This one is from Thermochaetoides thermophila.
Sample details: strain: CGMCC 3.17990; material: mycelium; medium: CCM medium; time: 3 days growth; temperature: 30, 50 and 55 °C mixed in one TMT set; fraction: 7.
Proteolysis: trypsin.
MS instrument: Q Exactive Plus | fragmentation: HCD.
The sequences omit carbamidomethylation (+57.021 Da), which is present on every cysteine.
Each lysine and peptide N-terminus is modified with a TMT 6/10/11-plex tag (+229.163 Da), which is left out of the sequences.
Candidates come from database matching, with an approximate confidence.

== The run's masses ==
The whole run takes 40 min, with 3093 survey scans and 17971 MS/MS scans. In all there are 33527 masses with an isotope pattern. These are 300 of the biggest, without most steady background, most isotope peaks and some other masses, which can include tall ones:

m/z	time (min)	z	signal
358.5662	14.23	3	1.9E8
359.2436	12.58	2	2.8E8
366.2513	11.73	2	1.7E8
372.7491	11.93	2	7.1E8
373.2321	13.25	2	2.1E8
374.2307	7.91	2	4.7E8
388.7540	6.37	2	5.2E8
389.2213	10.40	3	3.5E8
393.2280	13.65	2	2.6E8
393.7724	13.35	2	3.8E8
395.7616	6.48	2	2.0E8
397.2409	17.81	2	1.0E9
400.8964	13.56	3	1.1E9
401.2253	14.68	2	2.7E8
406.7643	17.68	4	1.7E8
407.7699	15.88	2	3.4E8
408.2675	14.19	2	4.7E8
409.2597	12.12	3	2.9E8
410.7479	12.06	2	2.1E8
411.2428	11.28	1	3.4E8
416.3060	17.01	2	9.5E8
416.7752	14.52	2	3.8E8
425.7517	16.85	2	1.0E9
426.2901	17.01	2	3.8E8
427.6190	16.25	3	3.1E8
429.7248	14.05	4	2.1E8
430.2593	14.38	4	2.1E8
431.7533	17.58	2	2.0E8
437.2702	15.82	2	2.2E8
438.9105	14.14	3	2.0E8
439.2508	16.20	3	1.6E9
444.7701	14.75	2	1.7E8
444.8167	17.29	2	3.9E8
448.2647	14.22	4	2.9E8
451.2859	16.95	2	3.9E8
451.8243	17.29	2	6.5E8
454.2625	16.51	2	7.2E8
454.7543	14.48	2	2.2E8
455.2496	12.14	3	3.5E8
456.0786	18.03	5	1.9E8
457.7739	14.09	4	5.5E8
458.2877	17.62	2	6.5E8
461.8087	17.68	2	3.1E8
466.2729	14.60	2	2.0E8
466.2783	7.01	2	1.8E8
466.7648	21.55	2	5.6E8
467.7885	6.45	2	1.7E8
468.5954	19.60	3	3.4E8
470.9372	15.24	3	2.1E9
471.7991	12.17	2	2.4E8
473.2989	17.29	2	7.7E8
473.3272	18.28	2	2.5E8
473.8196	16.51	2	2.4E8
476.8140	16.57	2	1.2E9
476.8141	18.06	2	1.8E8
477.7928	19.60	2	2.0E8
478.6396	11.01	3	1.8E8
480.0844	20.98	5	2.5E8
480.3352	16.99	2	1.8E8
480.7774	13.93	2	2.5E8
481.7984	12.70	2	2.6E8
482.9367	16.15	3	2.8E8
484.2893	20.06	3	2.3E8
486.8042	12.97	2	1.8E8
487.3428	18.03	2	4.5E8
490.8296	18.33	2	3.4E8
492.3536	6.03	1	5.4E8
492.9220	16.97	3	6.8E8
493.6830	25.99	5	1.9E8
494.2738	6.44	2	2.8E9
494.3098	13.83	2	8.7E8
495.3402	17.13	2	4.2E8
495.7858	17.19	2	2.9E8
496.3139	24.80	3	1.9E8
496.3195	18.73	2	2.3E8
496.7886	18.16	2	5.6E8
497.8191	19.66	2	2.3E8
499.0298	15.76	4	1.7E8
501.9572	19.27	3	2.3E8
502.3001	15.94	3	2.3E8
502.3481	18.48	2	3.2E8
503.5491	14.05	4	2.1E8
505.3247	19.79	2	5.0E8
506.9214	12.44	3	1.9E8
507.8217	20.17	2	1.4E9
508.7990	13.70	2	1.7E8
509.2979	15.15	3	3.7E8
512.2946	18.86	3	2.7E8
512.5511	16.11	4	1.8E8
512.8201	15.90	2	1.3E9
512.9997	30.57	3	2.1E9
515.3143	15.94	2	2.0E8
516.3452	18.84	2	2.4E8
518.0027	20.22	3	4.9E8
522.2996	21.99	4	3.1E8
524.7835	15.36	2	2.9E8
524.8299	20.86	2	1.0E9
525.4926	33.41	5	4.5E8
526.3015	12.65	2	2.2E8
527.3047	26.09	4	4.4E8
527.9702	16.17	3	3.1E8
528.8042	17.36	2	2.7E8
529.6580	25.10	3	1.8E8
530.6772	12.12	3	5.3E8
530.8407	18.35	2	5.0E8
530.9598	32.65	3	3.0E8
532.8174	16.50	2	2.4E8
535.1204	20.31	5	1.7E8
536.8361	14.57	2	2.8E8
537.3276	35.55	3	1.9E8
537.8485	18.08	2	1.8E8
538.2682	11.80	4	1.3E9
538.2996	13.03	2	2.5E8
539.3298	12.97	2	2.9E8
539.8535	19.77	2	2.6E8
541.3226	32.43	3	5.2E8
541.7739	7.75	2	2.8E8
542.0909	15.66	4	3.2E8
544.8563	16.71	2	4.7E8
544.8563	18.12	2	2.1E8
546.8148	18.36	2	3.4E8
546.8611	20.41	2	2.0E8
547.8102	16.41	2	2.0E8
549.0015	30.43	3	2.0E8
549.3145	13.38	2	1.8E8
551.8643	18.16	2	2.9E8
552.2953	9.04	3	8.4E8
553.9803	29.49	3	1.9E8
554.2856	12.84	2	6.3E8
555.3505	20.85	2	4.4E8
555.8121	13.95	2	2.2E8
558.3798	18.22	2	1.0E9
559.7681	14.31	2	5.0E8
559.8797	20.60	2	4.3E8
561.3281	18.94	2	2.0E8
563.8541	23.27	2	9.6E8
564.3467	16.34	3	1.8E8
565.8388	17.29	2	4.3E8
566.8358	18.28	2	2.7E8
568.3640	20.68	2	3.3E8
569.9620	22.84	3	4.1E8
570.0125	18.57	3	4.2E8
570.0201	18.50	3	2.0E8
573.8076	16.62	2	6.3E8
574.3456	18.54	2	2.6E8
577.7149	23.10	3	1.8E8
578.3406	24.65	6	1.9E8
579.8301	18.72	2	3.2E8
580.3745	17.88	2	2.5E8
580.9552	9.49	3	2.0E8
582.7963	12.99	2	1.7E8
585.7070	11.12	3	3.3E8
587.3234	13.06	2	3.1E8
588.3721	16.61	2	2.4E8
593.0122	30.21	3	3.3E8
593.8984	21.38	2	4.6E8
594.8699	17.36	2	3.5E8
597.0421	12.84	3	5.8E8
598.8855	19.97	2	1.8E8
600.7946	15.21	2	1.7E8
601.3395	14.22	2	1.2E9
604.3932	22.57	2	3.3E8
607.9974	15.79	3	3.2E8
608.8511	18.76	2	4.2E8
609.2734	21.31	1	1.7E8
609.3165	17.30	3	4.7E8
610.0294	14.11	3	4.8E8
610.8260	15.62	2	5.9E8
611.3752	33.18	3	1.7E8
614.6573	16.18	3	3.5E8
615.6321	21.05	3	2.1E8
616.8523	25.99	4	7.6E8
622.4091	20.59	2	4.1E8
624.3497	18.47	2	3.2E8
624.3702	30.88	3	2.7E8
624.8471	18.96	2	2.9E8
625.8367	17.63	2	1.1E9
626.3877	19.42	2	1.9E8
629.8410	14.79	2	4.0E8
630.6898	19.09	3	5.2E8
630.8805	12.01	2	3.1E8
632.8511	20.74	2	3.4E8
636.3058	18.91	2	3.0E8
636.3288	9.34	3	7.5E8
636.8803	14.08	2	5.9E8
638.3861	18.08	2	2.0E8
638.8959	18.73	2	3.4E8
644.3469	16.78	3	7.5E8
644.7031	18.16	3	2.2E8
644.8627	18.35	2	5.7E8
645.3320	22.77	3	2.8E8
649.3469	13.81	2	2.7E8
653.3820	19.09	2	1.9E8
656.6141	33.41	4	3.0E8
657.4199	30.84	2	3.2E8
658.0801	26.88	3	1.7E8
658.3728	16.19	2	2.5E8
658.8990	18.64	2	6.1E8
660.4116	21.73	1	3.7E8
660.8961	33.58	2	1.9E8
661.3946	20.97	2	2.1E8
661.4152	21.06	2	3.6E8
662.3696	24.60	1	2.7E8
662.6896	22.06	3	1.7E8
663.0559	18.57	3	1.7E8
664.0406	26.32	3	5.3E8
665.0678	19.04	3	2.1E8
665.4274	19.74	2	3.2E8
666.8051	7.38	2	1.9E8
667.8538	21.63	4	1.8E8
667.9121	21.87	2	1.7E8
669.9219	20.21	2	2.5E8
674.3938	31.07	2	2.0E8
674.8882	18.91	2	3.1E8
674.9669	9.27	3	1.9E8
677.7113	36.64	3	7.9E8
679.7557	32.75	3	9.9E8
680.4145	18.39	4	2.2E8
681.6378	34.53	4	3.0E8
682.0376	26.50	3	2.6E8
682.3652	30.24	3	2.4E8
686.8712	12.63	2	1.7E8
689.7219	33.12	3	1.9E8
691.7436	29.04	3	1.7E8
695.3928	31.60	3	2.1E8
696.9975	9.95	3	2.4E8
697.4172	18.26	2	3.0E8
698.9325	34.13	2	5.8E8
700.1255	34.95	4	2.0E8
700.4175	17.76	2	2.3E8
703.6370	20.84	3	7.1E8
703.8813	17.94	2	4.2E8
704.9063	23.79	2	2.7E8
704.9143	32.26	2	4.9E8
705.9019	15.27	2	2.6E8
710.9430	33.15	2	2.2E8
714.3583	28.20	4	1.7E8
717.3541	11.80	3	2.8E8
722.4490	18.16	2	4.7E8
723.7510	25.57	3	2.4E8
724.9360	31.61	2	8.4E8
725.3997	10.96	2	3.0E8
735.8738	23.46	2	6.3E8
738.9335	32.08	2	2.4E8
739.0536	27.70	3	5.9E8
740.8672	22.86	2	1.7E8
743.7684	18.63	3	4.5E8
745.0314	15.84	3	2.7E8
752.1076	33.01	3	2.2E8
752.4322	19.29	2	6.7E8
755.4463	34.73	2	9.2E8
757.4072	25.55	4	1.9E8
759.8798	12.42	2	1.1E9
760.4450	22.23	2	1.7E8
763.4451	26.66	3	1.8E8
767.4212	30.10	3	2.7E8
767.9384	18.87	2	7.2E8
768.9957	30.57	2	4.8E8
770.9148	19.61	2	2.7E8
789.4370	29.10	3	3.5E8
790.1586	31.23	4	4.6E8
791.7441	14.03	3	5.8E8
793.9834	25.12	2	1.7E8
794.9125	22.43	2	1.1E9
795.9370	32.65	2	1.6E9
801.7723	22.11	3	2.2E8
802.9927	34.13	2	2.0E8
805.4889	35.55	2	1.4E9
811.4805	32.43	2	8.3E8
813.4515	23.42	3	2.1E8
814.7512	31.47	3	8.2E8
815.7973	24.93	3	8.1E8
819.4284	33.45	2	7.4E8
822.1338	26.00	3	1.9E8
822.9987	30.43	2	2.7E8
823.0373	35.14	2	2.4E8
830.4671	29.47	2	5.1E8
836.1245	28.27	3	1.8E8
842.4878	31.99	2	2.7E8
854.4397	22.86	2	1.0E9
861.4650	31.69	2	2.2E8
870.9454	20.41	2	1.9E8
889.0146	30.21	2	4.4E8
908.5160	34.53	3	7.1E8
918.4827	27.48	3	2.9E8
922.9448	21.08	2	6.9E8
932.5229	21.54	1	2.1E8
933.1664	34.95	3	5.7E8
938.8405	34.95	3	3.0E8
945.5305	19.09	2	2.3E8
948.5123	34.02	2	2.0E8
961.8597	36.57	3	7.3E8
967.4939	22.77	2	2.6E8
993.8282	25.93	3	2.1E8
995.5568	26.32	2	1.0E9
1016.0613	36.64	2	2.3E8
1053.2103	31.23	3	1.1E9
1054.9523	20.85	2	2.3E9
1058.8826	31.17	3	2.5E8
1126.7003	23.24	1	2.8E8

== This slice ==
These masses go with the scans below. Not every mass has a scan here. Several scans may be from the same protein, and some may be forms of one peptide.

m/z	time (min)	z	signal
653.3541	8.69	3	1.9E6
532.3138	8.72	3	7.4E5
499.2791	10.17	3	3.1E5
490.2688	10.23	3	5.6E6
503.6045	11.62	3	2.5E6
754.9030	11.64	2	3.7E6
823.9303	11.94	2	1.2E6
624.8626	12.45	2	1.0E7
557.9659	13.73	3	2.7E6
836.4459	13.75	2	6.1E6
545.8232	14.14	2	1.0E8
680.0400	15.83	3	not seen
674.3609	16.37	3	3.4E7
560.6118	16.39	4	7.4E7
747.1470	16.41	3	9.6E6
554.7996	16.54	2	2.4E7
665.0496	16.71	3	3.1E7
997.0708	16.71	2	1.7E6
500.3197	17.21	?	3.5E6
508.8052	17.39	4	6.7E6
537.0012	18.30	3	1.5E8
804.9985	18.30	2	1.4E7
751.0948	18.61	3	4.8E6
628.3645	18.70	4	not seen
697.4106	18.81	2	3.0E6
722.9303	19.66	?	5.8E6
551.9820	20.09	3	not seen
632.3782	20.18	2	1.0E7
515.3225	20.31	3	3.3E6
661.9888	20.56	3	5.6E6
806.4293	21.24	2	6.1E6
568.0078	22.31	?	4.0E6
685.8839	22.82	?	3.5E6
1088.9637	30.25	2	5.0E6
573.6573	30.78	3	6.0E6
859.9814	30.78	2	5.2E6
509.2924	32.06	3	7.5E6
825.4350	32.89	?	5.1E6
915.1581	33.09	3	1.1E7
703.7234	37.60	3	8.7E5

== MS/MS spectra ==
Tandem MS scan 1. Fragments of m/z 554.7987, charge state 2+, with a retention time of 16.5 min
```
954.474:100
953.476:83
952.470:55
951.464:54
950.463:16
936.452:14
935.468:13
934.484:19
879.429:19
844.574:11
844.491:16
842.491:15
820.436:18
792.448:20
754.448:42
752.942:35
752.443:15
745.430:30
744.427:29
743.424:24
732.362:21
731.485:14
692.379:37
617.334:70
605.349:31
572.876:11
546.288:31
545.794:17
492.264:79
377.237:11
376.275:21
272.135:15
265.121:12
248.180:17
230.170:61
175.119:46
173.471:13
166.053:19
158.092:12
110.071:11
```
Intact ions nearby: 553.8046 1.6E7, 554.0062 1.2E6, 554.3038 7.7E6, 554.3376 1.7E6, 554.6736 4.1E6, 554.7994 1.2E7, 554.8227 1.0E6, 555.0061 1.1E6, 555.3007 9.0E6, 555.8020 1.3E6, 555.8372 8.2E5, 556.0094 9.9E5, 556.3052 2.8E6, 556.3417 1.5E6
Plausible peptides:
  FDISQNR (99%)
From: Serine/threonine-protein phosphatase 2A 56 kDa regulatory subunit (CTHT_0061290, G0SF98, Chaetomium thermophilum)
Interpreted peaks:
  492.264 b2
  617.334 y5
  230.170 intact tag
  175.119 y1
  692.379 b4
  605.349 b3
  546.288 parent-NH3²⁺
  732.362 y6
  792.448 a5
  934.484 b6
  820.436 b5
  545.794 parent-H2O²⁺
  272.135 y2-NH3
  158.092 y1-NH3
  377.237 b1

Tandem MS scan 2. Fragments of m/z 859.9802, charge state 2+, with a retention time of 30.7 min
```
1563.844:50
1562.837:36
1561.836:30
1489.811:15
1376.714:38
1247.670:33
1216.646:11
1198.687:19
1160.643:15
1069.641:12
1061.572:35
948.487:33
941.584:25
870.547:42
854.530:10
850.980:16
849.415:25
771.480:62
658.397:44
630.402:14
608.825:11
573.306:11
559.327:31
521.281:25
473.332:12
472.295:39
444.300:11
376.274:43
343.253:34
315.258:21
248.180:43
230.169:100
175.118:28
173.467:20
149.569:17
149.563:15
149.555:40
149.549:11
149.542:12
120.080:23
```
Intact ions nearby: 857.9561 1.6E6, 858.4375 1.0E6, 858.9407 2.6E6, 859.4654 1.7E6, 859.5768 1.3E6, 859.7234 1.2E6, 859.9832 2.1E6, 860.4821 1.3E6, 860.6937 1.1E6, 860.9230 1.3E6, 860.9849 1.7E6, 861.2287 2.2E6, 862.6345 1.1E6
Plausible peptides:
  LESVIVAQEQAFR (99%)
From: MICOS complex subunit MIC60 (CTHT_0073820, G0SHY5, Chaetomium thermophilum)
Interpreted peaks:
  230.169 intact tag
  771.480 b5
  658.397 b4
  870.547 b6
  472.295 b2
  1376.714 y12
  1061.572 y9
  343.253 b1
  1247.670 y11
  948.487 y8
  559.327 b3
  175.118 y1
  941.584 b7
  521.281 y4
  849.415 y7
  120.080 Imm-F
  315.258 a1
  1198.687 b9
  850.980 parent-H2O²⁺
  1160.643 y10
  630.402 a4
  1069.641 b8
  444.300 a2

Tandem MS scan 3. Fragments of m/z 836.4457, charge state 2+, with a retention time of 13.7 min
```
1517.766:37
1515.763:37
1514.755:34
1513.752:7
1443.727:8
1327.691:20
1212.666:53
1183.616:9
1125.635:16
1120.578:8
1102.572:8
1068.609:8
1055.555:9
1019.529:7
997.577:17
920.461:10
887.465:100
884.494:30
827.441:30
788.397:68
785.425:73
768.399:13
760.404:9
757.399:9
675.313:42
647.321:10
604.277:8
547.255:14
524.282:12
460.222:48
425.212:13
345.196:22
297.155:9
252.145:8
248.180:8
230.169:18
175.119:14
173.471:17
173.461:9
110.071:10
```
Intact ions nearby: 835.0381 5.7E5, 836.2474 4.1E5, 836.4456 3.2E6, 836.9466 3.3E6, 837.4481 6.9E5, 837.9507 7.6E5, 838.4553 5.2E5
Plausible peptides:
  DDSGAIVPAQQVSR (99%)
From: Uncharacterized protein (CTHT_0016300, G0S281, Chaetomium thermophilum)
Interpreted peaks:
  887.465 b7
  785.425 y7
  788.397 b6
  1212.666 y12
  460.222 b2
  675.313 b5
  827.441 parent-H2O²⁺
  884.494 y8
  345.196 b1
  1327.691 y13
  230.169 intact tag
  997.577 y9
  1125.635 y11
  175.119 y1
  547.255 b3
  768.399 y7-NH3
  425.212 PAQQ internal
  524.282 PAQQV internal
  647.321 a5
  1055.555 b9
  297.155 PAQ internal
  760.404 a6
  1183.616 b10
  604.277 b4
  1068.609 y10

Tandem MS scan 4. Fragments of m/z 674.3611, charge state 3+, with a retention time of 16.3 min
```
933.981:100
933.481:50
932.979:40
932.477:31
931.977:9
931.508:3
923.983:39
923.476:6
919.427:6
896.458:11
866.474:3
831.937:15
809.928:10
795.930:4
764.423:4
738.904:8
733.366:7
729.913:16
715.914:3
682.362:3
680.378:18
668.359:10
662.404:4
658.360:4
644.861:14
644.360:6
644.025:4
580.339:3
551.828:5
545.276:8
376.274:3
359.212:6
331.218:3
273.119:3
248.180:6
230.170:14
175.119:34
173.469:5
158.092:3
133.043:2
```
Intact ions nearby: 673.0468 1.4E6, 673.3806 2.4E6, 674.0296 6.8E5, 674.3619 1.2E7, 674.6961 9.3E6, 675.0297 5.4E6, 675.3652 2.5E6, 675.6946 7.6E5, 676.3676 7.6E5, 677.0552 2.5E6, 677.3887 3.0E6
Plausible peptides:
  EGELSKGEAVCLDR (99%)
From: Mitochondrial import inner membrane translocase subunit (CTHT_0073580, G0SHW2, Chaetomium thermophilum)
Interpreted peaks:
  923.983 b13²⁺
  175.119 y1
  680.378 b9²⁺
  729.913 b10²⁺
  831.937 y13²⁺
  230.170 intact tag
  644.861 b8²⁺
  668.359 parent-H2O³⁺
  809.928 b11²⁺
  738.904 y11²⁺
  545.276 b3
  733.366 y6
  919.427 y8
  359.212 b1
  551.828 b6²⁺
  658.360 b4
  682.362 y10²⁺
  580.339 b7²⁺
  331.218 a1
  866.474 b12²⁺
  273.119 y2-NH3
  158.092 y1-NH3
  133.043 Imm-C(cam)

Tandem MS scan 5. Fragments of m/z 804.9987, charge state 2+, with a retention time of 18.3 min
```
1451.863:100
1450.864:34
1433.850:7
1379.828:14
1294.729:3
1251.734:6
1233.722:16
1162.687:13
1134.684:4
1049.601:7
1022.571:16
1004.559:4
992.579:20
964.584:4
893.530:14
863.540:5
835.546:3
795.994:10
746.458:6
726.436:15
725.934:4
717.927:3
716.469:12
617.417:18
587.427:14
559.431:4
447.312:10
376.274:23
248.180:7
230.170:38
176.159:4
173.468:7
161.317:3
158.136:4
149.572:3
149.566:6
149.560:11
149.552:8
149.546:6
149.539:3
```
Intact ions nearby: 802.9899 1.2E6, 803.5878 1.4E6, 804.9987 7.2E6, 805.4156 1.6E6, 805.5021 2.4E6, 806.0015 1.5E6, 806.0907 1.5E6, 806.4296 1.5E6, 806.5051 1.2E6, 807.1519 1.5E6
Plausible peptides:
  KEFEGLAK (99%)
From: Heat shock protein hsp90-like protein (CTHT_0068330, G0SH15, Chaetomium thermophilum)
Interpreted peaks:
  230.170 intact tag
  376.274 y1
  992.579 b4
  617.417 y4
  1022.571 y7
  1233.722 b7
  587.427 b1
  893.530 y6
  1162.687 b6
  716.469 b2
  447.312 y2
  795.994 parent-H2O²⁺
  1049.601 b5
  746.458 y5
  863.540 b3
  1134.684 a6
  559.431 a1
  964.584 a4
  1004.559 y7-H2O
  835.546 a3

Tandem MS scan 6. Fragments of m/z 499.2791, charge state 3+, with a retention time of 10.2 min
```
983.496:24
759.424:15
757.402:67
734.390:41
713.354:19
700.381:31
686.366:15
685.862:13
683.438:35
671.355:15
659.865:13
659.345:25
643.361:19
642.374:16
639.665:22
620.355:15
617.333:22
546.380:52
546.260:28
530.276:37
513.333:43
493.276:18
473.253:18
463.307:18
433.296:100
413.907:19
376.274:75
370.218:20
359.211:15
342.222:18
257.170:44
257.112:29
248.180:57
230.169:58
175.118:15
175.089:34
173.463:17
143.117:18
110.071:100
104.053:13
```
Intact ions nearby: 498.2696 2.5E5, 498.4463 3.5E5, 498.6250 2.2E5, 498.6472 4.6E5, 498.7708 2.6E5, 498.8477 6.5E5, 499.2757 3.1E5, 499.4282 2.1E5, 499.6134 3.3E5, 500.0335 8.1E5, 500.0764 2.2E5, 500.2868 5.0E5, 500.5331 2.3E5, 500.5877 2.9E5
Plausible peptides:
  ENGLGGPEHK (99%)
From: AB hydrolase-1 domain-containing protein (CTHT_0007740, G0RYS6, Chaetomium thermophilum)
Interpreted peaks:
  110.071 Imm-H
  376.274 y1
  757.402 b6
  230.169 intact tag
  257.170 y2²⁺
  513.333 y2
  530.276 b3
  700.381 b5
  983.496 b8
  370.218 y4²⁺
  643.361 b4
  493.276 parent-H2O³⁺
  473.253 b2
  642.374 y3
  359.211 b1

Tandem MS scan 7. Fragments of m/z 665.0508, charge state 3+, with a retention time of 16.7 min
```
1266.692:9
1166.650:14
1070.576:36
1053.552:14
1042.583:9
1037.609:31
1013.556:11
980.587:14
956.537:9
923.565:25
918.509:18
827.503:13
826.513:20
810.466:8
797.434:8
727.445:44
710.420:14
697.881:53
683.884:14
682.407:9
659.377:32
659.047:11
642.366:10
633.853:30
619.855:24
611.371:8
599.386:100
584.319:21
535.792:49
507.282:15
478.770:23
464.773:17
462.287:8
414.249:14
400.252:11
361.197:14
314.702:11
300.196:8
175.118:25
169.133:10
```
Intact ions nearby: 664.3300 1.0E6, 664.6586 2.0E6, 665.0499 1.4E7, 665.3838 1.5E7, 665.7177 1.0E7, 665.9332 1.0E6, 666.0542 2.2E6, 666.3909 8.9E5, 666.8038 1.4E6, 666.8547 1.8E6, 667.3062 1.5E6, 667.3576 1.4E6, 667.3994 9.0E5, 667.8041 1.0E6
Plausible peptides:
  RLEAQEGGPVQPTLIR (99%)
From: Holocytochrome c-type synthase (CTHT_0046440, G0S9M6, Chaetomium thermophilum)
Interpreted peaks:
  599.386 y5
  697.881 b11²⁺
  535.792 b8²⁺
  727.445 y6
  1070.576 b8
  659.377 parent-NH3³⁺
  1037.609 y10
  633.853 b10²⁺
  175.118 y1
  923.565 y8
  478.770 b6²⁺
  584.319 b9²⁺
  826.513 y7
  507.282 b7²⁺
  414.249 b5²⁺
  980.587 y9
  1053.552 b8-NH3
  710.420 y6-NH3
  1166.650 y11
  1013.556 b7
  659.047 parent-H2O³⁺
  314.702 b3²⁺
  956.537 b6
  1042.583 a8
  1266.692 b10
  682.407 b4-NH3
  462.287 y8²⁺
  300.196 y5²⁺
  810.466 b5-NH3
  611.371 b3-NH3

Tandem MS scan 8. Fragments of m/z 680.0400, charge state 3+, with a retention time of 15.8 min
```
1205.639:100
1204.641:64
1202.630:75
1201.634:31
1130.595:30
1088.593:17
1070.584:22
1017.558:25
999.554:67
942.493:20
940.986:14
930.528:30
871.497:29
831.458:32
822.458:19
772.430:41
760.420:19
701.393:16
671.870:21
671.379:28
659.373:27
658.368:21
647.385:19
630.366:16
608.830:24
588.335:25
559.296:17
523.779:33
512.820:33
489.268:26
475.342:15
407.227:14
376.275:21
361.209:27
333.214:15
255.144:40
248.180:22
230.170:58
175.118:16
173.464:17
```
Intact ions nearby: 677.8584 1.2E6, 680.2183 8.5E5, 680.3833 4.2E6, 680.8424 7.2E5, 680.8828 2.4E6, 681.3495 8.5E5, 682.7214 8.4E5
Plausible peptides:
  KDGDGDAVMTDVK (90%)
From: SRP9 domain-containing protein (CTHT_0071070, G0SFJ6, Chaetomium thermophilum)
Interpreted peaks:
  230.170 intact tag
  523.779 b6²⁺
  608.830 b8²⁺
  376.275 y1
  822.458 y5
  559.296 b7²⁺
  475.342 y2
Likely also present: MQVATAVSAPR (2+, m/z 680.38): y1 175.118, b2 489.268, b3 588.335, b4 659.373, y7 701.393, b5 760.420, y8 772.430, b6 831.458, y9 871.497, b7 930.528, y10 999.554, b8 1017.558, b9 1088.593

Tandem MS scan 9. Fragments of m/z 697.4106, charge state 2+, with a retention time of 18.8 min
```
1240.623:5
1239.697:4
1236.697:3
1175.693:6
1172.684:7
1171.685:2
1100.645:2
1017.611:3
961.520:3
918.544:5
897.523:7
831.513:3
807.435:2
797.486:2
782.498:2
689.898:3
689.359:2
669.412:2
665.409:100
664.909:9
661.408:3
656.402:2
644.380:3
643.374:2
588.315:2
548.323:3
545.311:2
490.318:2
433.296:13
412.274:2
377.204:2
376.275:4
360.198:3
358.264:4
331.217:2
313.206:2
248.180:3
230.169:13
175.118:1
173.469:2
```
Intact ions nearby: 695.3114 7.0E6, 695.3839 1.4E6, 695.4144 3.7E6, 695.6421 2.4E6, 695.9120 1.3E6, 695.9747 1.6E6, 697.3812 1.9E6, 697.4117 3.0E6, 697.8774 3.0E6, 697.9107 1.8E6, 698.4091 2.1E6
Plausible peptides:
  M[Oxidation]VSGIIDGK (99%)
From: Glycerol-3-phosphate dehydrogenase [NAD(+)] (CTHT_0056030, G0SC59, Chaetomium thermophilum)
Interpreted peaks:
  665.409 parent-CH4SO²⁺
  230.169 intact tag
  433.296 y2
  897.523 b7-CH4SO
  918.544 y7
  376.275 y1
  358.264 y1-H2O
  1017.611 y8
  661.408 y4
  961.520 b7
  644.380 y4-NH3
  831.513 y6
  548.323 y3
  669.412 b5-CH4SO
  377.204 b1
  412.274 b2-CH4SO
  782.498 b6-CH4SO

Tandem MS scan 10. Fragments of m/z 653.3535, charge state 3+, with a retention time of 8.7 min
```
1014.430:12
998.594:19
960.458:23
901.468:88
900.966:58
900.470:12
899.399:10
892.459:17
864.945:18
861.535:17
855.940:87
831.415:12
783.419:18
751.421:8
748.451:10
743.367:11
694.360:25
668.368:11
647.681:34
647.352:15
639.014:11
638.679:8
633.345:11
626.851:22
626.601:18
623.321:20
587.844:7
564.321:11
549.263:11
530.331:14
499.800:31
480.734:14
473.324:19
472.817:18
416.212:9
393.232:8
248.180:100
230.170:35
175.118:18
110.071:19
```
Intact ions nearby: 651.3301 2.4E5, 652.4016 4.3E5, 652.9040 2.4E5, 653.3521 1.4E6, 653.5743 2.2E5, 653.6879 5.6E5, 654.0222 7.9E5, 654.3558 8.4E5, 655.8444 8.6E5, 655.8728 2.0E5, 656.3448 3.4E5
Plausible peptides:
  GGGPGGGDDDNKPK (70%)
From: RRM domain-containing protein (CTHT_0002050, G0RZ83, Chaetomium thermophilum), if the peptide is right
Interpreted peaks:
  230.170 intact tag
  647.681 parent-NH3³⁺
  473.324 y2
  472.817 y4²⁺
  647.352 parent-H2O³⁺
  530.331 y5²⁺
  1014.430 b10
  743.367 b12²⁺
  899.399 b9
  587.844 y6²⁺

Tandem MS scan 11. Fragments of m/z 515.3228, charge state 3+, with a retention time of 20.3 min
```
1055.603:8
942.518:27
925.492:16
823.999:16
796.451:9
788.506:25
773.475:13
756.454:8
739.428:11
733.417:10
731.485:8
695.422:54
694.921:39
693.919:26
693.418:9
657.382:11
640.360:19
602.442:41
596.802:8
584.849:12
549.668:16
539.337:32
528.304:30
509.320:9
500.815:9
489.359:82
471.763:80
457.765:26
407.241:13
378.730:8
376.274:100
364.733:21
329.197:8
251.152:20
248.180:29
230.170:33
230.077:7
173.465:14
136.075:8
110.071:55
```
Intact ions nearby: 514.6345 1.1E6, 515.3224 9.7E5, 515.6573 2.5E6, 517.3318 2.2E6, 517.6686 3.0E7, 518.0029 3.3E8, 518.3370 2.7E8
Plausible peptides:
  RDVGVGELLK (99%)
From: ABC transporter domain-containing protein (CTHT_0061890, G0SFF8, Chaetomium thermophilum)
Interpreted peaks:
  376.274 y1
  489.359 y2
  471.763 b7²⁺
  602.442 y3
  230.170 intact tag
  528.304 b8²⁺
  942.518 b7
  788.506 y5
  251.152 b2²⁺
  640.360 b4-NH3
  925.492 b7-NH3
  407.241 b6²⁺
  584.849 b9²⁺
  739.428 b5-NH3
  657.382 b4
  796.451 b6-NH3
  509.320 parent-H2O³⁺
  378.730 b5²⁺
  1055.603 b8
  329.197 b4²⁺
  731.485 y4
  756.454 b5

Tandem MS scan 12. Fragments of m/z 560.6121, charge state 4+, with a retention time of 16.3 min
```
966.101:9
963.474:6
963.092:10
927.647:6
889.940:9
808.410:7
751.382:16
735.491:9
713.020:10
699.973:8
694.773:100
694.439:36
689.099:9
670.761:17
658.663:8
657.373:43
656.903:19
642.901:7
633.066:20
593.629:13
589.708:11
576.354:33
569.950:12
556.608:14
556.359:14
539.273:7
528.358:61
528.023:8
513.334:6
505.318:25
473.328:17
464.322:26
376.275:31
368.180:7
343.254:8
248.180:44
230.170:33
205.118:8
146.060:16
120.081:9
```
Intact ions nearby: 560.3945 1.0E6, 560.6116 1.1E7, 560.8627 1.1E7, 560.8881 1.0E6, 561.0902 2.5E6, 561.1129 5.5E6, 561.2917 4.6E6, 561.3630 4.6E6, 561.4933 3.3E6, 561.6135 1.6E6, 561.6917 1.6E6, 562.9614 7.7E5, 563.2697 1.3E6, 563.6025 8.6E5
Plausible peptides:
  IAQDLANKPKPK (99%)
From: Ubiquitin conjugating enzyme-like protein (CTHT_0041730, G0SAC0, Chaetomium thermophilum)
Interpreted peaks:
  528.358 y8³⁺
  657.373 b4
  230.170 intact tag
  376.275 y1
  464.322 y4²⁺
  633.066 y11³⁺
  656.903 b8²⁺
  473.328 y2
  556.359 parent-NH3⁴⁺
  556.608 parent-NH3⁴⁺+i
  589.708 b10³⁺
  735.491 y7²⁺
  343.254 b1
  699.973 y6²⁺

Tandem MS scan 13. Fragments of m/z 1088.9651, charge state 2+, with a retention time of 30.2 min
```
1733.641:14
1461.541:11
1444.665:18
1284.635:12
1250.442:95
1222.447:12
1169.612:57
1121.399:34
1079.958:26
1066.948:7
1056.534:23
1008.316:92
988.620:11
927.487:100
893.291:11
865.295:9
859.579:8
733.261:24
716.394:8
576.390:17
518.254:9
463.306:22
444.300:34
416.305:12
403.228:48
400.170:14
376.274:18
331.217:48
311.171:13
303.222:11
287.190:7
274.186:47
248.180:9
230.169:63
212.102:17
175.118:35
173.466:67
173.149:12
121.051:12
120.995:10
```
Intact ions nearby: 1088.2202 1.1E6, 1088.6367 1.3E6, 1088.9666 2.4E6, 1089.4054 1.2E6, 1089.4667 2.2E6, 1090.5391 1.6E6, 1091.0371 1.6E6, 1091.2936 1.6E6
Plausible peptides: no peptide assigned

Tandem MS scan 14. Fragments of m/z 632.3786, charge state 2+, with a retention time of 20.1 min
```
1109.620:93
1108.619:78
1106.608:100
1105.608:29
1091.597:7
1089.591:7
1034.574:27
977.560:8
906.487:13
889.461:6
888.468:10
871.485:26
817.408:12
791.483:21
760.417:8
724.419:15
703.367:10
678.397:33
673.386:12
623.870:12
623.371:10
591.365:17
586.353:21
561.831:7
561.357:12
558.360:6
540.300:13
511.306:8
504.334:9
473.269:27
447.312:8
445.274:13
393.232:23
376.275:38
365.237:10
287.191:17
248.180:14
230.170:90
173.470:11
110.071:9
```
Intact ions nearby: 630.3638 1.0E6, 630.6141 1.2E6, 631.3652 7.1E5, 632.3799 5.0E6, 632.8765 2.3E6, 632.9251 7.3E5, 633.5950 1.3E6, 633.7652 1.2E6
Plausible peptides:
  GWLSSQK (90%)
From: DM2 domain-containing protein (CTHT_0007300, G0RYN3, Chaetomium thermophilum)
Interpreted peaks:
  230.170 intact tag
  376.275 y1
  678.397 y4
  473.269 b2
  791.483 y5
  586.353 b3
  287.191 b1
  591.365 y3
  445.274 a2
  673.386 b4
  623.870 parent-H2O²⁺+i
  623.371 parent-H2O²⁺
  888.468 b6
  504.334 y2
  977.560 y6
  760.417 b5
  558.360 a3

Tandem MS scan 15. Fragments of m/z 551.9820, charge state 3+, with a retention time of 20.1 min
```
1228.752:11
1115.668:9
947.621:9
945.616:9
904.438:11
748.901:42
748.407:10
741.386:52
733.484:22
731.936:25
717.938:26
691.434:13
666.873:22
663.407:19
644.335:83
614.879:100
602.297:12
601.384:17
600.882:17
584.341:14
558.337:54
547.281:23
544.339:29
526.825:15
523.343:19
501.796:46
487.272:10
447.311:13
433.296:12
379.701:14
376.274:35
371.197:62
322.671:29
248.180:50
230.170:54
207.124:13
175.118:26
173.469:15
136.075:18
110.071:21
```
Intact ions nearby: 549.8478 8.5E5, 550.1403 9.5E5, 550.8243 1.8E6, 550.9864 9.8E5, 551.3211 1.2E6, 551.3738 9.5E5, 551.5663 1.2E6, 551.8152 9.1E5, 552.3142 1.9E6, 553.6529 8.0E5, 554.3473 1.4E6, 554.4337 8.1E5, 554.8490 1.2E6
Plausible peptides:
  GAEDRYPLFK (99%)
From: Glycerol-3-phosphate dehydrogenase [NAD(+)] (CTHT_0056030, G0SC59, Chaetomium thermophilum)
Interpreted peaks:
  371.197 b5-NH3²⁺
  230.170 intact tag
  376.274 y1
  733.484 y4
  523.343 y2
  136.075 Imm-Y
  526.825 y6²⁺
  379.701 b5²⁺
  584.341 y7²⁺
  602.297 b4
  904.438 b6-NH3
  487.272 b3

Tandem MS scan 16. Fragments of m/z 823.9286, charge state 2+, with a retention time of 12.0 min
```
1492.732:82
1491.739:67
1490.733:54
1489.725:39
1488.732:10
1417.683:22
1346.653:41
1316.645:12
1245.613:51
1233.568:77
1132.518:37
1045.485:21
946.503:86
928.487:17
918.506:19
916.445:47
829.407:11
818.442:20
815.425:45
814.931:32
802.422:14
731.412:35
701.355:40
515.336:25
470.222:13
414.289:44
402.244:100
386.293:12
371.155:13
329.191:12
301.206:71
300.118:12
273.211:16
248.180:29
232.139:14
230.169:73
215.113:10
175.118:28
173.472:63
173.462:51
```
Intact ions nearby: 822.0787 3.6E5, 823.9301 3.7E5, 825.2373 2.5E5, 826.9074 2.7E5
Plausible peptides:
  AITSESQPSDAVGR (99%)
From: 5'-3' RNA helicase-like protein (CTHT_0012480, G0S163, Chaetomium thermophilum)
Interpreted peaks:
  402.244 y4
  946.503 b7
  1233.568 y12
  230.169 intact tag
  301.206 b1
  1245.613 b10
  916.445 y9
  414.289 b2
  1346.653 y13
  701.355 y7
  1132.518 y11
  731.412 b5
  175.118 y1
  515.336 b3
  1045.485 y10
  818.442 b6
  918.506 a7
  928.487 b7-H2O
  273.211 a1
  232.139 y2
  371.155 PSDA internal
  470.222 PSDAV internal
  1316.645 b11
  386.293 a2
  300.118 PSD internal
  829.407 y8
  215.113 y2-NH3

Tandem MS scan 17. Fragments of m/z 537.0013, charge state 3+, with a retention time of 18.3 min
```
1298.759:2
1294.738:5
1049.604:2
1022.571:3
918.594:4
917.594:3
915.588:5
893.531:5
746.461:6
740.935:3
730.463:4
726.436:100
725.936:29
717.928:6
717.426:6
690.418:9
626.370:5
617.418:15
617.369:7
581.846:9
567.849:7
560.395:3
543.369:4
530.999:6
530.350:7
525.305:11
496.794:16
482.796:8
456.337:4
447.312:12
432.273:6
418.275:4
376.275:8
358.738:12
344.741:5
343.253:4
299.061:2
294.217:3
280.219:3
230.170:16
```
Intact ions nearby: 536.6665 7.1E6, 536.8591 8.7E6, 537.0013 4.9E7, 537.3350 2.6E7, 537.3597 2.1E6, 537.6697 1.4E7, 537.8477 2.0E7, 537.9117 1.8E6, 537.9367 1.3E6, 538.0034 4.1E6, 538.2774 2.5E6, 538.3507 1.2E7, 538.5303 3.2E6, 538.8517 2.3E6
The same neutral mass as scan 5, at another charge and at about the same time. Recurring here: scan 5's b5, y1, y2, y4, y5, y6 and y7.
Plausible peptides:
  KEFEGLAK (99%)
From: Heat shock protein hsp90-like protein (CTHT_0068330, G0SH15, Chaetomium thermophilum)
Interpreted peaks:
  496.794 b4²⁺
  230.170 intact tag
  617.418 y4
  447.312 y2
  358.738 b2²⁺
  525.305 b5²⁺
  581.846 b6²⁺
  376.275 y1
  617.369 b7²⁺
  530.999 parent-H2O³⁺
  746.461 y5
  432.273 b3²⁺
  893.531 y6
  543.369 y3-NH3
  560.395 y3
  294.217 b1²⁺
  1022.571 y7
  1049.604 b5

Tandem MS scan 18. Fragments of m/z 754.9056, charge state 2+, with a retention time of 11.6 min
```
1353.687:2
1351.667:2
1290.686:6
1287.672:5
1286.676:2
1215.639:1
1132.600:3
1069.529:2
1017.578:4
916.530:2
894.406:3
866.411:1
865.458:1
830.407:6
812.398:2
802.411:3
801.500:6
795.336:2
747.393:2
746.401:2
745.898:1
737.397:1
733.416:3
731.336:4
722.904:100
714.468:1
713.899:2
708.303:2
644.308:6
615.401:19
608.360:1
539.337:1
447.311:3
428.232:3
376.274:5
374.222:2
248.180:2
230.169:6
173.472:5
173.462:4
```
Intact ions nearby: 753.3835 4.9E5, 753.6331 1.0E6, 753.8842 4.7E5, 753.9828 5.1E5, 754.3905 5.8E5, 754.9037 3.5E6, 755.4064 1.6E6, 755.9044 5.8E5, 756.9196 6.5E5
Plausible peptides:
  M[Oxidation]DTDSVPAAK (99%)
From: DM2 domain-containing protein (CTHT_0007300, G0RYN3, Chaetomium thermophilum)
Interpreted peaks:
  722.904 parent-CH4SO²⁺
  615.401 y4
  230.169 intact tag
  801.500 y6
  644.308 b4-CH4SO
  830.407 b6-CH4SO
  376.274 y1
  1017.578 y8
  731.336 b5-CH4SO
  428.232 b2-CH4SO
  894.406 b6
  447.311 y2
  1132.600 y9
  916.530 y7
  708.303 b4
  1069.529 b9-CH4SO
  746.401 parent-H2O²⁺+i
  795.336 b5
  745.898 parent-H2O²⁺
  714.468 y5
  866.411 a6

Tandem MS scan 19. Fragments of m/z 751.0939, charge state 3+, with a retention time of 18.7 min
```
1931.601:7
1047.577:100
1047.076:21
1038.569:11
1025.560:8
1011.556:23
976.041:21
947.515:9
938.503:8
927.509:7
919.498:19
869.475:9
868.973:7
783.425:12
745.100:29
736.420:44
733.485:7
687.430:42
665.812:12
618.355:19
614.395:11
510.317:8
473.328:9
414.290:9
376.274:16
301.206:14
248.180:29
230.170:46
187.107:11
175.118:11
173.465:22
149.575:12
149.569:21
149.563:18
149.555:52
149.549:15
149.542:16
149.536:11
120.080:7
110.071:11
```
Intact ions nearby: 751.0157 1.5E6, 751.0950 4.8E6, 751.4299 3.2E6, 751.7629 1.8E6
Plausible peptides: unidentified

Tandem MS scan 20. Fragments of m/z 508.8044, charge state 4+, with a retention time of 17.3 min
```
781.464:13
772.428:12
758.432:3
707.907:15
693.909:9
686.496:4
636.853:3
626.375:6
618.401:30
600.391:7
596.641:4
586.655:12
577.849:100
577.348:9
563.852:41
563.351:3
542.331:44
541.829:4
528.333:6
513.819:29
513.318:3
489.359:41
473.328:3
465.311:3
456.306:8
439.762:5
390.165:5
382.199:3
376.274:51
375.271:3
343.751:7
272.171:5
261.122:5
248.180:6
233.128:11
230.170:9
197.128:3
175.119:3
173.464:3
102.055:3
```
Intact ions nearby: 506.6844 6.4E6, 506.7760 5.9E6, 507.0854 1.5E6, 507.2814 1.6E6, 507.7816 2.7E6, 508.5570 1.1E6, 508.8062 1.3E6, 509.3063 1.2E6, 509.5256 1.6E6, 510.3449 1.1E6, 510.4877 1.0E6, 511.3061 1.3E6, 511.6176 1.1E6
Plausible peptides: no confident match

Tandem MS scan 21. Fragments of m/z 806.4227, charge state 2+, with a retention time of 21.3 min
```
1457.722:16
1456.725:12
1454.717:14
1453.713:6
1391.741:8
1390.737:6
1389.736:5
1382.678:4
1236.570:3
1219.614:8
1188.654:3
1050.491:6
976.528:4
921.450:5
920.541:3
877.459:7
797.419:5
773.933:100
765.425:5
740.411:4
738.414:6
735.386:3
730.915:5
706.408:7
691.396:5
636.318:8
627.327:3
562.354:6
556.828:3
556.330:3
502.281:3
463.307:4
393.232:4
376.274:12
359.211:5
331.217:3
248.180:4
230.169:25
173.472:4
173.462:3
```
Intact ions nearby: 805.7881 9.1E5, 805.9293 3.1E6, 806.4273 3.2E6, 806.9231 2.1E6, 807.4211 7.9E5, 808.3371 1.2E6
Plausible peptides:
  EM[Oxidation]N[Deamidated]ALTGWSK (60%)
From: MICOS complex subunit MIC60 (CTHT_0073820, G0SHY5, Chaetomium thermophilum), if the peptide is right
Interpreted peaks:
  230.169 intact tag
  376.274 y1
  706.408 y4
  797.419 parent-H2O²⁺
  359.211 b1
  463.307 y2
  627.327 y9²⁺
  920.541 y6
  331.217 a1
  1236.570 b9

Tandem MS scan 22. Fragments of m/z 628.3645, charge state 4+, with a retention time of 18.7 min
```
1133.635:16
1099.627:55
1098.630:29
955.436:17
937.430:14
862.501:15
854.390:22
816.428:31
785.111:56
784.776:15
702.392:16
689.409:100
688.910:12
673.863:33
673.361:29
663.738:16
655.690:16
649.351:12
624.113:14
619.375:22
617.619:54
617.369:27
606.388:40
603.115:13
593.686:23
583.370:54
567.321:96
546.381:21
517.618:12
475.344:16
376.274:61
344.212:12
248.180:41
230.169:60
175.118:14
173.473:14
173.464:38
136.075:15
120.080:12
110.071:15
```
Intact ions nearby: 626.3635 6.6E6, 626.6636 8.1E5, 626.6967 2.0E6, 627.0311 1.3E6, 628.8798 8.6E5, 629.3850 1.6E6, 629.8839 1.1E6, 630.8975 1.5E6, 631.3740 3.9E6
Plausible peptides:
  KALSCDPDFKDAVK (85%)
From: J domain-containing protein (CTHT_0070140, G0SHI5, Chaetomium thermophilum)
Interpreted peaks:
  689.409 y8²⁺
  567.321 b6²⁺
  376.274 y1
  230.169 intact tag
  583.370 y6²⁺
  673.863 b8²⁺+i
  673.361 b8²⁺
  546.381 y3
  1133.635 b6
  655.690 b11³⁺
  475.344 y2
  624.113 parent-NH3⁴⁺
  120.080 Imm-F

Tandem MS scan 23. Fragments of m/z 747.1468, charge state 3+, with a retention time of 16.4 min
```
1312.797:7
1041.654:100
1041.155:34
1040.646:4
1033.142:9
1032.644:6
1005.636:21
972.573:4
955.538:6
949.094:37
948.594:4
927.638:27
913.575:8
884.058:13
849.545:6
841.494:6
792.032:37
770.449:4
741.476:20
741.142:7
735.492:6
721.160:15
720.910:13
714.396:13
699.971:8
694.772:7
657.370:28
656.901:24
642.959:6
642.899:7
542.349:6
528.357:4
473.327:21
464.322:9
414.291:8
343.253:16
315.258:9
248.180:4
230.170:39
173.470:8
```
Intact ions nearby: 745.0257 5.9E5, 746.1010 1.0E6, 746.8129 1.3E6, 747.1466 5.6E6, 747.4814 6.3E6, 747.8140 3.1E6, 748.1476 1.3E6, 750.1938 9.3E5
Same neutral mass as scan 12, in a different charge state and at about the same time. The peaks in common include scan 12's b1, b4, b8²⁺, y2, y4²⁺, y6²⁺ and y7²⁺.
Plausible peptides:
  IAQDLANKPKPK (99%)
From: Ubiquitin conjugating enzyme-like protein (CTHT_0041730, G0SAC0, Chaetomium thermophilum)
Interpreted peaks:
  230.170 intact tag
  792.032 y8²⁺
  949.094 y11²⁺
  657.370 b4
  927.638 y4
  656.901 b8²⁺
  473.327 y2
  741.476 parent-NH3³⁺
  343.253 b1
  884.058 b10²⁺
  315.258 a1
  464.322 y4²⁺
  913.575 y10²⁺
  699.971 y6²⁺
  414.291 b2
  741.142 parent-H2O³⁺
  1312.797 b8
  955.538 b7
  841.494 b6
  735.492 y7²⁺
  849.545 y9²⁺
  542.349 b3

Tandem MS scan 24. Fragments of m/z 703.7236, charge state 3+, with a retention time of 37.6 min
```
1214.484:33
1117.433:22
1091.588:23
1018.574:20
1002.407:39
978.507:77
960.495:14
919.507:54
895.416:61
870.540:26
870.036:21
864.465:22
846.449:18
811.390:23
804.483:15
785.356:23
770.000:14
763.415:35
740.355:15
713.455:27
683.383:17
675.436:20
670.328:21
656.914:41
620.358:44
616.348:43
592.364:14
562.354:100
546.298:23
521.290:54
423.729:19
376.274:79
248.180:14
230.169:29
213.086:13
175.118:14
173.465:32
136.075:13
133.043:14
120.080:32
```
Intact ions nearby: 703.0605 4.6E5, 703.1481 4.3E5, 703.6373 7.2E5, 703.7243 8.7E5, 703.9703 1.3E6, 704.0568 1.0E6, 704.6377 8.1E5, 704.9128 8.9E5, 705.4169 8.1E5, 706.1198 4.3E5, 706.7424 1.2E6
Plausible peptides:
  DGTLFTNLVDELWK (99%)
From: Nephrocystin 3-like N-terminal domain-containing protein (CTHT_0010350, G0S0K6, Chaetomium thermophilum)
Interpreted peaks:
  562.354 y2
  376.274 y1
  978.507 b7
  919.507 y5
  616.348 b4
  763.415 b5
  120.080 Imm-F
  230.169 intact tag
  1091.588 b8
  864.465 b6
  1018.574 y6
  675.436 y3
  846.449 b6-H2O
  804.483 y4
  960.495 b7-H2O

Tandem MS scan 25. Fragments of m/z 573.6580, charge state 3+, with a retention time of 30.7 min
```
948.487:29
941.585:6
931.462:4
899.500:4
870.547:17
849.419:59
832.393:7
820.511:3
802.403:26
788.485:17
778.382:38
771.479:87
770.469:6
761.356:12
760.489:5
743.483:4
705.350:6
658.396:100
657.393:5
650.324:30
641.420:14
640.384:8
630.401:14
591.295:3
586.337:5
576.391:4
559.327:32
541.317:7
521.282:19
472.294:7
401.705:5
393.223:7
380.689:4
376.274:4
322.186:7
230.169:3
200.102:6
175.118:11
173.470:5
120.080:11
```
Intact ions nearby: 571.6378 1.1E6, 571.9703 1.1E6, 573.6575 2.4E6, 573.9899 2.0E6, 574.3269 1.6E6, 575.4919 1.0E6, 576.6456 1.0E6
The same neutral mass as scan 2, at another charge and at about the same time. The peaks in common include that scan's b4, b5, b6, b7, y1, y4, y7 and y8.
Plausible peptides:
  LESVIVAQEQAFR (99%)
From: MICOS complex subunit MIC60 (CTHT_0073820, G0SHY5, Chaetomium thermophilum)
Interpreted peaks:
  658.396 b4
  771.479 b5
  849.419 y7
  778.382 y6
  559.327 b3
  650.324 y5
  948.487 y8
  521.282 y4
  870.547 b6
  630.401 a4
  761.356 y6-NH3
  175.118 y1
  120.080 Imm-F
  640.384 b4-H2O
  541.317 b3-H2O
  393.223 y3
  832.393 y7-NH3
  472.294 b2
  322.186 y2
  200.102 AQ internal
  941.585 b7
  743.483 a5
  380.689 y6-H2O²⁺
  931.462 y8-NH3
  230.169 intact tag
Likely also present: ELNIAEPFSLK (3+, m/z 573.67): y1 376.274, y3 576.391, b3 586.337, y5 820.511, b6 899.500

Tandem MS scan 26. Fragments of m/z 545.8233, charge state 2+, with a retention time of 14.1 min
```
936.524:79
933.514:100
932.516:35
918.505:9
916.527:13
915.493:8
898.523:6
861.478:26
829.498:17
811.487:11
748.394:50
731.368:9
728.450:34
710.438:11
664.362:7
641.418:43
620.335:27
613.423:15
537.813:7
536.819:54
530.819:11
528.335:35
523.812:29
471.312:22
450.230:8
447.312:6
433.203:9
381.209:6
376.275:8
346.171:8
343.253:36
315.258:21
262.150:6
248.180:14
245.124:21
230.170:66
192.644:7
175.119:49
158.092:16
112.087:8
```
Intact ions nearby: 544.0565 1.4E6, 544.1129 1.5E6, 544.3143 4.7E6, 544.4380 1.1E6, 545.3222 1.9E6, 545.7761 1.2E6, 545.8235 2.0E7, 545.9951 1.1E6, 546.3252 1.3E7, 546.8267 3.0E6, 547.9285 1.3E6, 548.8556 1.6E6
Plausible peptides:
  LQGISTSR (99%)
From: Glycerol-3-phosphate dehydrogenase [NAD(+)] (CTHT_0056030, G0SC59, Chaetomium thermophilum)
Interpreted peaks:
  230.170 intact tag
  536.819 parent-H2O²⁺
  748.394 y7
  175.119 y1
  641.418 b4
  343.253 b1
  528.335 b3
  728.450 b5
  620.335 y6
  471.312 b2
  315.258 a1
  245.124 y2-NH3
  829.498 b6
  158.092 y1-NH3
  613.423 a4
  916.527 b7
  811.487 b6-H2O
  710.438 b5-H2O
  433.203 y4-NH3
  731.368 y7-NH3
  112.087 Imm-R-NH3
  346.171 y3-NH3
  450.230 y4
  898.523 b7-H2O
  262.150 y2

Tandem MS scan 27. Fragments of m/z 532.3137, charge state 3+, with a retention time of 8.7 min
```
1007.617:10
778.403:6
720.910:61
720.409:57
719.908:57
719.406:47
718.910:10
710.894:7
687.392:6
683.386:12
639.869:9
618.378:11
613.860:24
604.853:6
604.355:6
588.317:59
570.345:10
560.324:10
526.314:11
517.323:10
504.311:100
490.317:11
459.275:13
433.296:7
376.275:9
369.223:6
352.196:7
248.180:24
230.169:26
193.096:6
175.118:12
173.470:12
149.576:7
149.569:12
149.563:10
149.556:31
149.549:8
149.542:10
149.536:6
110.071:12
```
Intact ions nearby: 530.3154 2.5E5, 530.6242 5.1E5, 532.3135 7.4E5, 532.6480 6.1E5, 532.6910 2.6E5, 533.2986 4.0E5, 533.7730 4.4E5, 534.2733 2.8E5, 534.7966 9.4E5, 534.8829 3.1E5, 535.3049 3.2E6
Plausible peptides:
  SAAEPPKSPPR (99%)
From: Protein Zds1 C-terminal domain-containing protein (CTHT_0043270, G0SAS0, Chaetomium thermophilum)
Interpreted peaks:
  504.311 y7²⁺
  588.317 b4
  230.169 intact tag
  613.860 b8²⁺
  459.275 b3
  175.118 y1
  526.314 parent-H2O³⁺
  1007.617 y7
  570.345 b7²⁺
  560.324 y8-NH3²⁺
  639.869 y10²⁺
  352.196 y3-NH3
  604.853 b8-H2O²⁺
  604.355 y9²⁺
  369.223 y3

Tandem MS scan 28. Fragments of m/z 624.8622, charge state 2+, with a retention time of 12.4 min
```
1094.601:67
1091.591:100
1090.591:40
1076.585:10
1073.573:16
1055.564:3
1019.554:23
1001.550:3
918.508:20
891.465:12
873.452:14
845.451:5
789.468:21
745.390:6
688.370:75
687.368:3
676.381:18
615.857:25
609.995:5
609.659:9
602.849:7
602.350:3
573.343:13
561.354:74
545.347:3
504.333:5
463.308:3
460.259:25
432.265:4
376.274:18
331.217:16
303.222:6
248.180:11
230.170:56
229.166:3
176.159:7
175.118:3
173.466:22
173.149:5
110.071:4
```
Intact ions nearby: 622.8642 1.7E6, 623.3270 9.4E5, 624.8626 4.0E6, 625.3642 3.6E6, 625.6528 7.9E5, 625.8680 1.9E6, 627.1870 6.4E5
Plausible peptides:
  TELN[Deamidated]GQK (99%)
From: Glycerol-3-phosphate dehydrogenase [NAD(+)] (CTHT_0056030, G0SC59, Chaetomium thermophilum)
Interpreted peaks:
  688.370 b4
  561.354 y3
  230.170 intact tag
  460.259 b2
  615.857 parent-H2O²⁺
  789.468 y5
  918.508 y6
  376.274 y1
  676.381 y4
  331.217 b1
  873.452 b6
  573.343 b3
  303.222 a1
  745.390 b5
  845.451 a6
  504.333 y2
  432.265 a2
  545.347 a3

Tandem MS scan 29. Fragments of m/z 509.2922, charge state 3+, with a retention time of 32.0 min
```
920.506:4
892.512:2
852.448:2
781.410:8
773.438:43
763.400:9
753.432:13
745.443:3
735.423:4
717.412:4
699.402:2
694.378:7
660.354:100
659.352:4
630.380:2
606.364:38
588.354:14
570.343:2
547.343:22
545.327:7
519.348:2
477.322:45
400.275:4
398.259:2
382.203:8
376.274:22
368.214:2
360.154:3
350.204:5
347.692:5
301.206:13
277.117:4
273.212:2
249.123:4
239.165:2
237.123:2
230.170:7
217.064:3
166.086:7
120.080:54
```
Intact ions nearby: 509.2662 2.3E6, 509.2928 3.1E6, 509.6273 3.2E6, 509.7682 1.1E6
Plausible peptides:
  APFDLFETK (99%)
From: Heat shock protein hsp90-like protein (CTHT_0068330, G0SH15, Chaetomium thermophilum)
Interpreted peaks:
  660.354 b4
  120.080 Imm-F
  477.322 y2
  773.438 b5
  606.364 y3
  376.274 y1
  588.354 y3-H2O
  301.206 b1
  753.432 y4
  230.170 intact tag
  545.327 b3
  249.123 FE-CO internal
  920.506 b6
  277.117 FE internal
  735.423 y4-H2O
  360.154 PFD internal
  745.443 a5
  273.212 a1
  368.214 y4-H2O²⁺
  398.259 b2
  892.512 a6
  239.165 y2²⁺

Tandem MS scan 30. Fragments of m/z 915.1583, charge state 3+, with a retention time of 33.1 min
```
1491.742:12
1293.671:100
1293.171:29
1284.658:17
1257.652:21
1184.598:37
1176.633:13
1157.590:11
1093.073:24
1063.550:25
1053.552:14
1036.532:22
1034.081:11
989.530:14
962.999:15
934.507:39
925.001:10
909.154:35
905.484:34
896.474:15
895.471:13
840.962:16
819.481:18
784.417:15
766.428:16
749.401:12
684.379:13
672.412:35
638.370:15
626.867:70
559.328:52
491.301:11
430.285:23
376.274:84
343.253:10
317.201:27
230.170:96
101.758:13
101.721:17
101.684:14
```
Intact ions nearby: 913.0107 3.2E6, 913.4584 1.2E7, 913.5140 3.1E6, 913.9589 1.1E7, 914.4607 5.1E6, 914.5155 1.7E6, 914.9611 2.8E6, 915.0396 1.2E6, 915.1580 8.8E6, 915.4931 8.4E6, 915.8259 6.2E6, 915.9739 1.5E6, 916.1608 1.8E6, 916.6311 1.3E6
Plausible peptides:
  SLELFN[Deamidated]EIAEDKEQFDK (99%)
From: Heat shock protein hsp90-like protein (CTHT_0068330, G0SH15, Chaetomium thermophilum)
Interpreted peaks:
  230.170 intact tag
  376.274 y1
  626.867 y6²⁺
  559.328 b3
  934.507 b6
  1184.598 b16²⁺
  909.154 parent-H2O³⁺
  672.412 b4
  905.484 y11²⁺
  317.201 b1
  1063.550 b7
  1093.073 y14²⁺
  430.285 b2
  1036.532 y13²⁺
  819.481 b5
  840.962 y10²⁺
  766.428 y4
  896.474 y11-H2O²⁺
  638.370 y3
  962.999 y12²⁺
  784.417 y9²⁺
  989.530 b13²⁺
  1053.552 b14²⁺
  895.471 y5
  1176.633 b8
  684.379 y7²⁺
  749.401 y4-NH3
  1491.742 b11
  491.301 y2
  1157.590 y15²⁺
  925.001 b12²⁺

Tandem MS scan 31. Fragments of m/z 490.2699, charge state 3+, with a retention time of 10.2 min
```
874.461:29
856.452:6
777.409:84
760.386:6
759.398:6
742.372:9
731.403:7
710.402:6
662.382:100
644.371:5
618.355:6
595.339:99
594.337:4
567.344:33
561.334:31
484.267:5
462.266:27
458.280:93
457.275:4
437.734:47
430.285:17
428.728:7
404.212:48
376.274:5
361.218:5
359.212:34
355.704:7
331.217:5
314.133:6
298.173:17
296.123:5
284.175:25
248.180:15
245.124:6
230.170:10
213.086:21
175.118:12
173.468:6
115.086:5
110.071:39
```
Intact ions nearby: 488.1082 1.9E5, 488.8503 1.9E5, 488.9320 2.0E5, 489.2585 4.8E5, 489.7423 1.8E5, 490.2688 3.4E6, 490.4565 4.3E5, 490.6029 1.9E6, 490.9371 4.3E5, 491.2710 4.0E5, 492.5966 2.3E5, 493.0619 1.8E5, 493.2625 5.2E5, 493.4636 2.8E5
Plausible peptides:
  EVHPN[Deamidated]TVTVSR (99%)
From: Putative UPF0587 protein (CTHT_0005210, G0RY31, Chaetomium thermophilum)
Interpreted peaks:
  662.382 y6
  595.339 b3
  458.280 b2
  777.409 y7
  404.212 b5²⁺
  437.734 y8²⁺
  110.071 Imm-H
  359.212 b1
  567.344 a3
  561.334 y5
  874.461 y8
  462.266 y4
  213.086 PN[Deamidated] internal
  298.173 b3²⁺
  430.285 a2
  175.118 y1
  230.170 intact tag
  428.728 y8-H2O²⁺
  759.398 y7-H2O
  314.133 PN[Deamidated]T internal
  760.386 y7-NH3
  856.452 y8-H2O
  245.124 y2-NH3
  331.217 a1
  484.267 parent-H2O³⁺
  361.218 y3
  296.123 PN[Deamidated]T-H2O internal
  644.371 y6-H2O

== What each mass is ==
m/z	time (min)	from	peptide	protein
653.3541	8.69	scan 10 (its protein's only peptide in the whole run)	GGGPGGGDDDNKPK (uncertain)	RRM domain-containing protein (G0RZ83), if the peptide is right (rests on one peptide)
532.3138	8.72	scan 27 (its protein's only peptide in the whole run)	SAAEPPKSPPR	Protein Zds1 C-terminal domain-containing protein (G0SAS0) (rests on one peptide)
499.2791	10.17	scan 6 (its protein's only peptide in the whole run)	ENGLGGPEHK	AB hydrolase-1 domain-containing protein (G0RYS6) (rests on one peptide)
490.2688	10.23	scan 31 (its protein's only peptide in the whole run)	EVHPN[Deamidated]TVTVSR	Putative UPF0587 protein (G0RY31) (rests on one peptide)
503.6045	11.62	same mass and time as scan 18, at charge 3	M[Oxidation]DTDSVPAAK	DM2 domain-containing protein (G0RYN3)
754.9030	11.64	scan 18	M[Oxidation]DTDSVPAAK	DM2 domain-containing protein (G0RYN3)
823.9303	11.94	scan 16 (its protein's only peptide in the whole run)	AITSESQPSDAVGR	5'-3' RNA helicase-like protein (G0S163) (rests on one peptide)
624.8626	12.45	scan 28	TELN[Deamidated]GQK	Glycerol-3-phosphate dehydrogenase [NAD(+)] (G0SC59)
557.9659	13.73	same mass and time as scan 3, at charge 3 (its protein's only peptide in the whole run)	DDSGAIVPAQQVSR	Uncharacterized protein (G0S281) (rests on one peptide)
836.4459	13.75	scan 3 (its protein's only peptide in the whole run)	DDSGAIVPAQQVSR	Uncharacterized protein (G0S281) (rests on one peptide)
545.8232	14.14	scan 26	LQGISTSR	Glycerol-3-phosphate dehydrogenase [NAD(+)] (G0SC59)
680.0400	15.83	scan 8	KDGDGDAVMTDVK	SRP9 domain-containing protein (G0SFJ6)
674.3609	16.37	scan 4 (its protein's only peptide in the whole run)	EGELSKGEAVCLDR	Mitochondrial import inner membrane translocase subunit (G0SHW2) (rests on one peptide)
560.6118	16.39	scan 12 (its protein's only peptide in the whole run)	IAQDLANKPKPK	Ubiquitin conjugating enzyme-like protein (G0SAC0) (rests on one peptide)
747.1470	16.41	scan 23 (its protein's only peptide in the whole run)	IAQDLANKPKPK	Ubiquitin conjugating enzyme-like protein (G0SAC0) (rests on one peptide)
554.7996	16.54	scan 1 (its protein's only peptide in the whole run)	FDISQNR	Serine/threonine-protein phosphatase 2A 56 kDa regulatory subunit (G0SF98) (rests on one peptide)
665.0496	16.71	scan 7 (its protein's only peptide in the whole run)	RLEAQEGGPVQPTLIR	Holocytochrome c-type synthase (G0S9M6) (rests on one peptide)
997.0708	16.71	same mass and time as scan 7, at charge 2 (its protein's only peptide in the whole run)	RLEAQEGGPVQPTLIR	Holocytochrome c-type synthase (G0S9M6) (rests on one peptide)
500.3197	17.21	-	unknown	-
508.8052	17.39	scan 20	unknown	-
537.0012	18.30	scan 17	KEFEGLAK	Heat shock protein hsp90-like protein (G0SH15)
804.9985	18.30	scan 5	KEFEGLAK	Heat shock protein hsp90-like protein (G0SH15)
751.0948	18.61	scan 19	unknown	-
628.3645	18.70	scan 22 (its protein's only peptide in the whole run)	KALSCDPDFKDAVK	J domain-containing protein (G0SHI5) (rests on one peptide)
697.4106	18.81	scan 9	M[Oxidation]VSGIIDGK	Glycerol-3-phosphate dehydrogenase [NAD(+)] (G0SC59)
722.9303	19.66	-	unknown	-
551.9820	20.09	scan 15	GAEDRYPLFK	Glycerol-3-phosphate dehydrogenase [NAD(+)] (G0SC59)
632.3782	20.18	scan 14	GWLSSQK	DM2 domain-containing protein (G0RYN3)
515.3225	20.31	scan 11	RDVGVGELLK	ABC transporter domain-containing protein (G0SFF8)
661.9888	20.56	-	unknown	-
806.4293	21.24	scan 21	EM[Oxidation]N[Deamidated]ALTGWSK (uncertain)	MICOS complex subunit MIC60 (G0SHY5), if the peptide is right
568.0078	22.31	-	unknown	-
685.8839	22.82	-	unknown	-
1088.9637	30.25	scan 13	unknown	-
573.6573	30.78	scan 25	LESVIVAQEQAFR	MICOS complex subunit MIC60 (G0SHY5)
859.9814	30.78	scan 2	LESVIVAQEQAFR	MICOS complex subunit MIC60 (G0SHY5)
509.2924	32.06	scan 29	APFDLFETK	Heat shock protein hsp90-like protein (G0SH15)
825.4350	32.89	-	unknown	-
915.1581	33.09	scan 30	SLELFN[Deamidated]EIAEDKEQFDK	Heat shock protein hsp90-like protein (G0SH15)
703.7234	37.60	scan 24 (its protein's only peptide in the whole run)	DGTLFTNLVDELWK	Nephrocystin 3-like N-terminal domain-containing protein (G0S0K6) (rests on one peptide)

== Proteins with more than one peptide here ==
- Scans 5, 17, 29 and 30: 3 peptides of Heat shock protein hsp90-like protein (CTHT_0068330, G0SH15, Chaetomium thermophilum). These scans cover residues 328-336, 401-417 and 546-553 of its 709 residues.
- Scans 9, 15, 26 and 28: 4 peptides of Glycerol-3-phosphate dehydrogenase [NAD(+)] (CTHT_0056030, G0SC59, Chaetomium thermophilum). These scans cover residues 354-368 and 378-396 of its 408 residues.
- Scans 14 and 18: 2 peptides of DM2 domain-containing protein (CTHT_0007300, G0RYN3, Chaetomium thermophilum). These scans cover residues 193-202 and 466-472 of its 539 residues.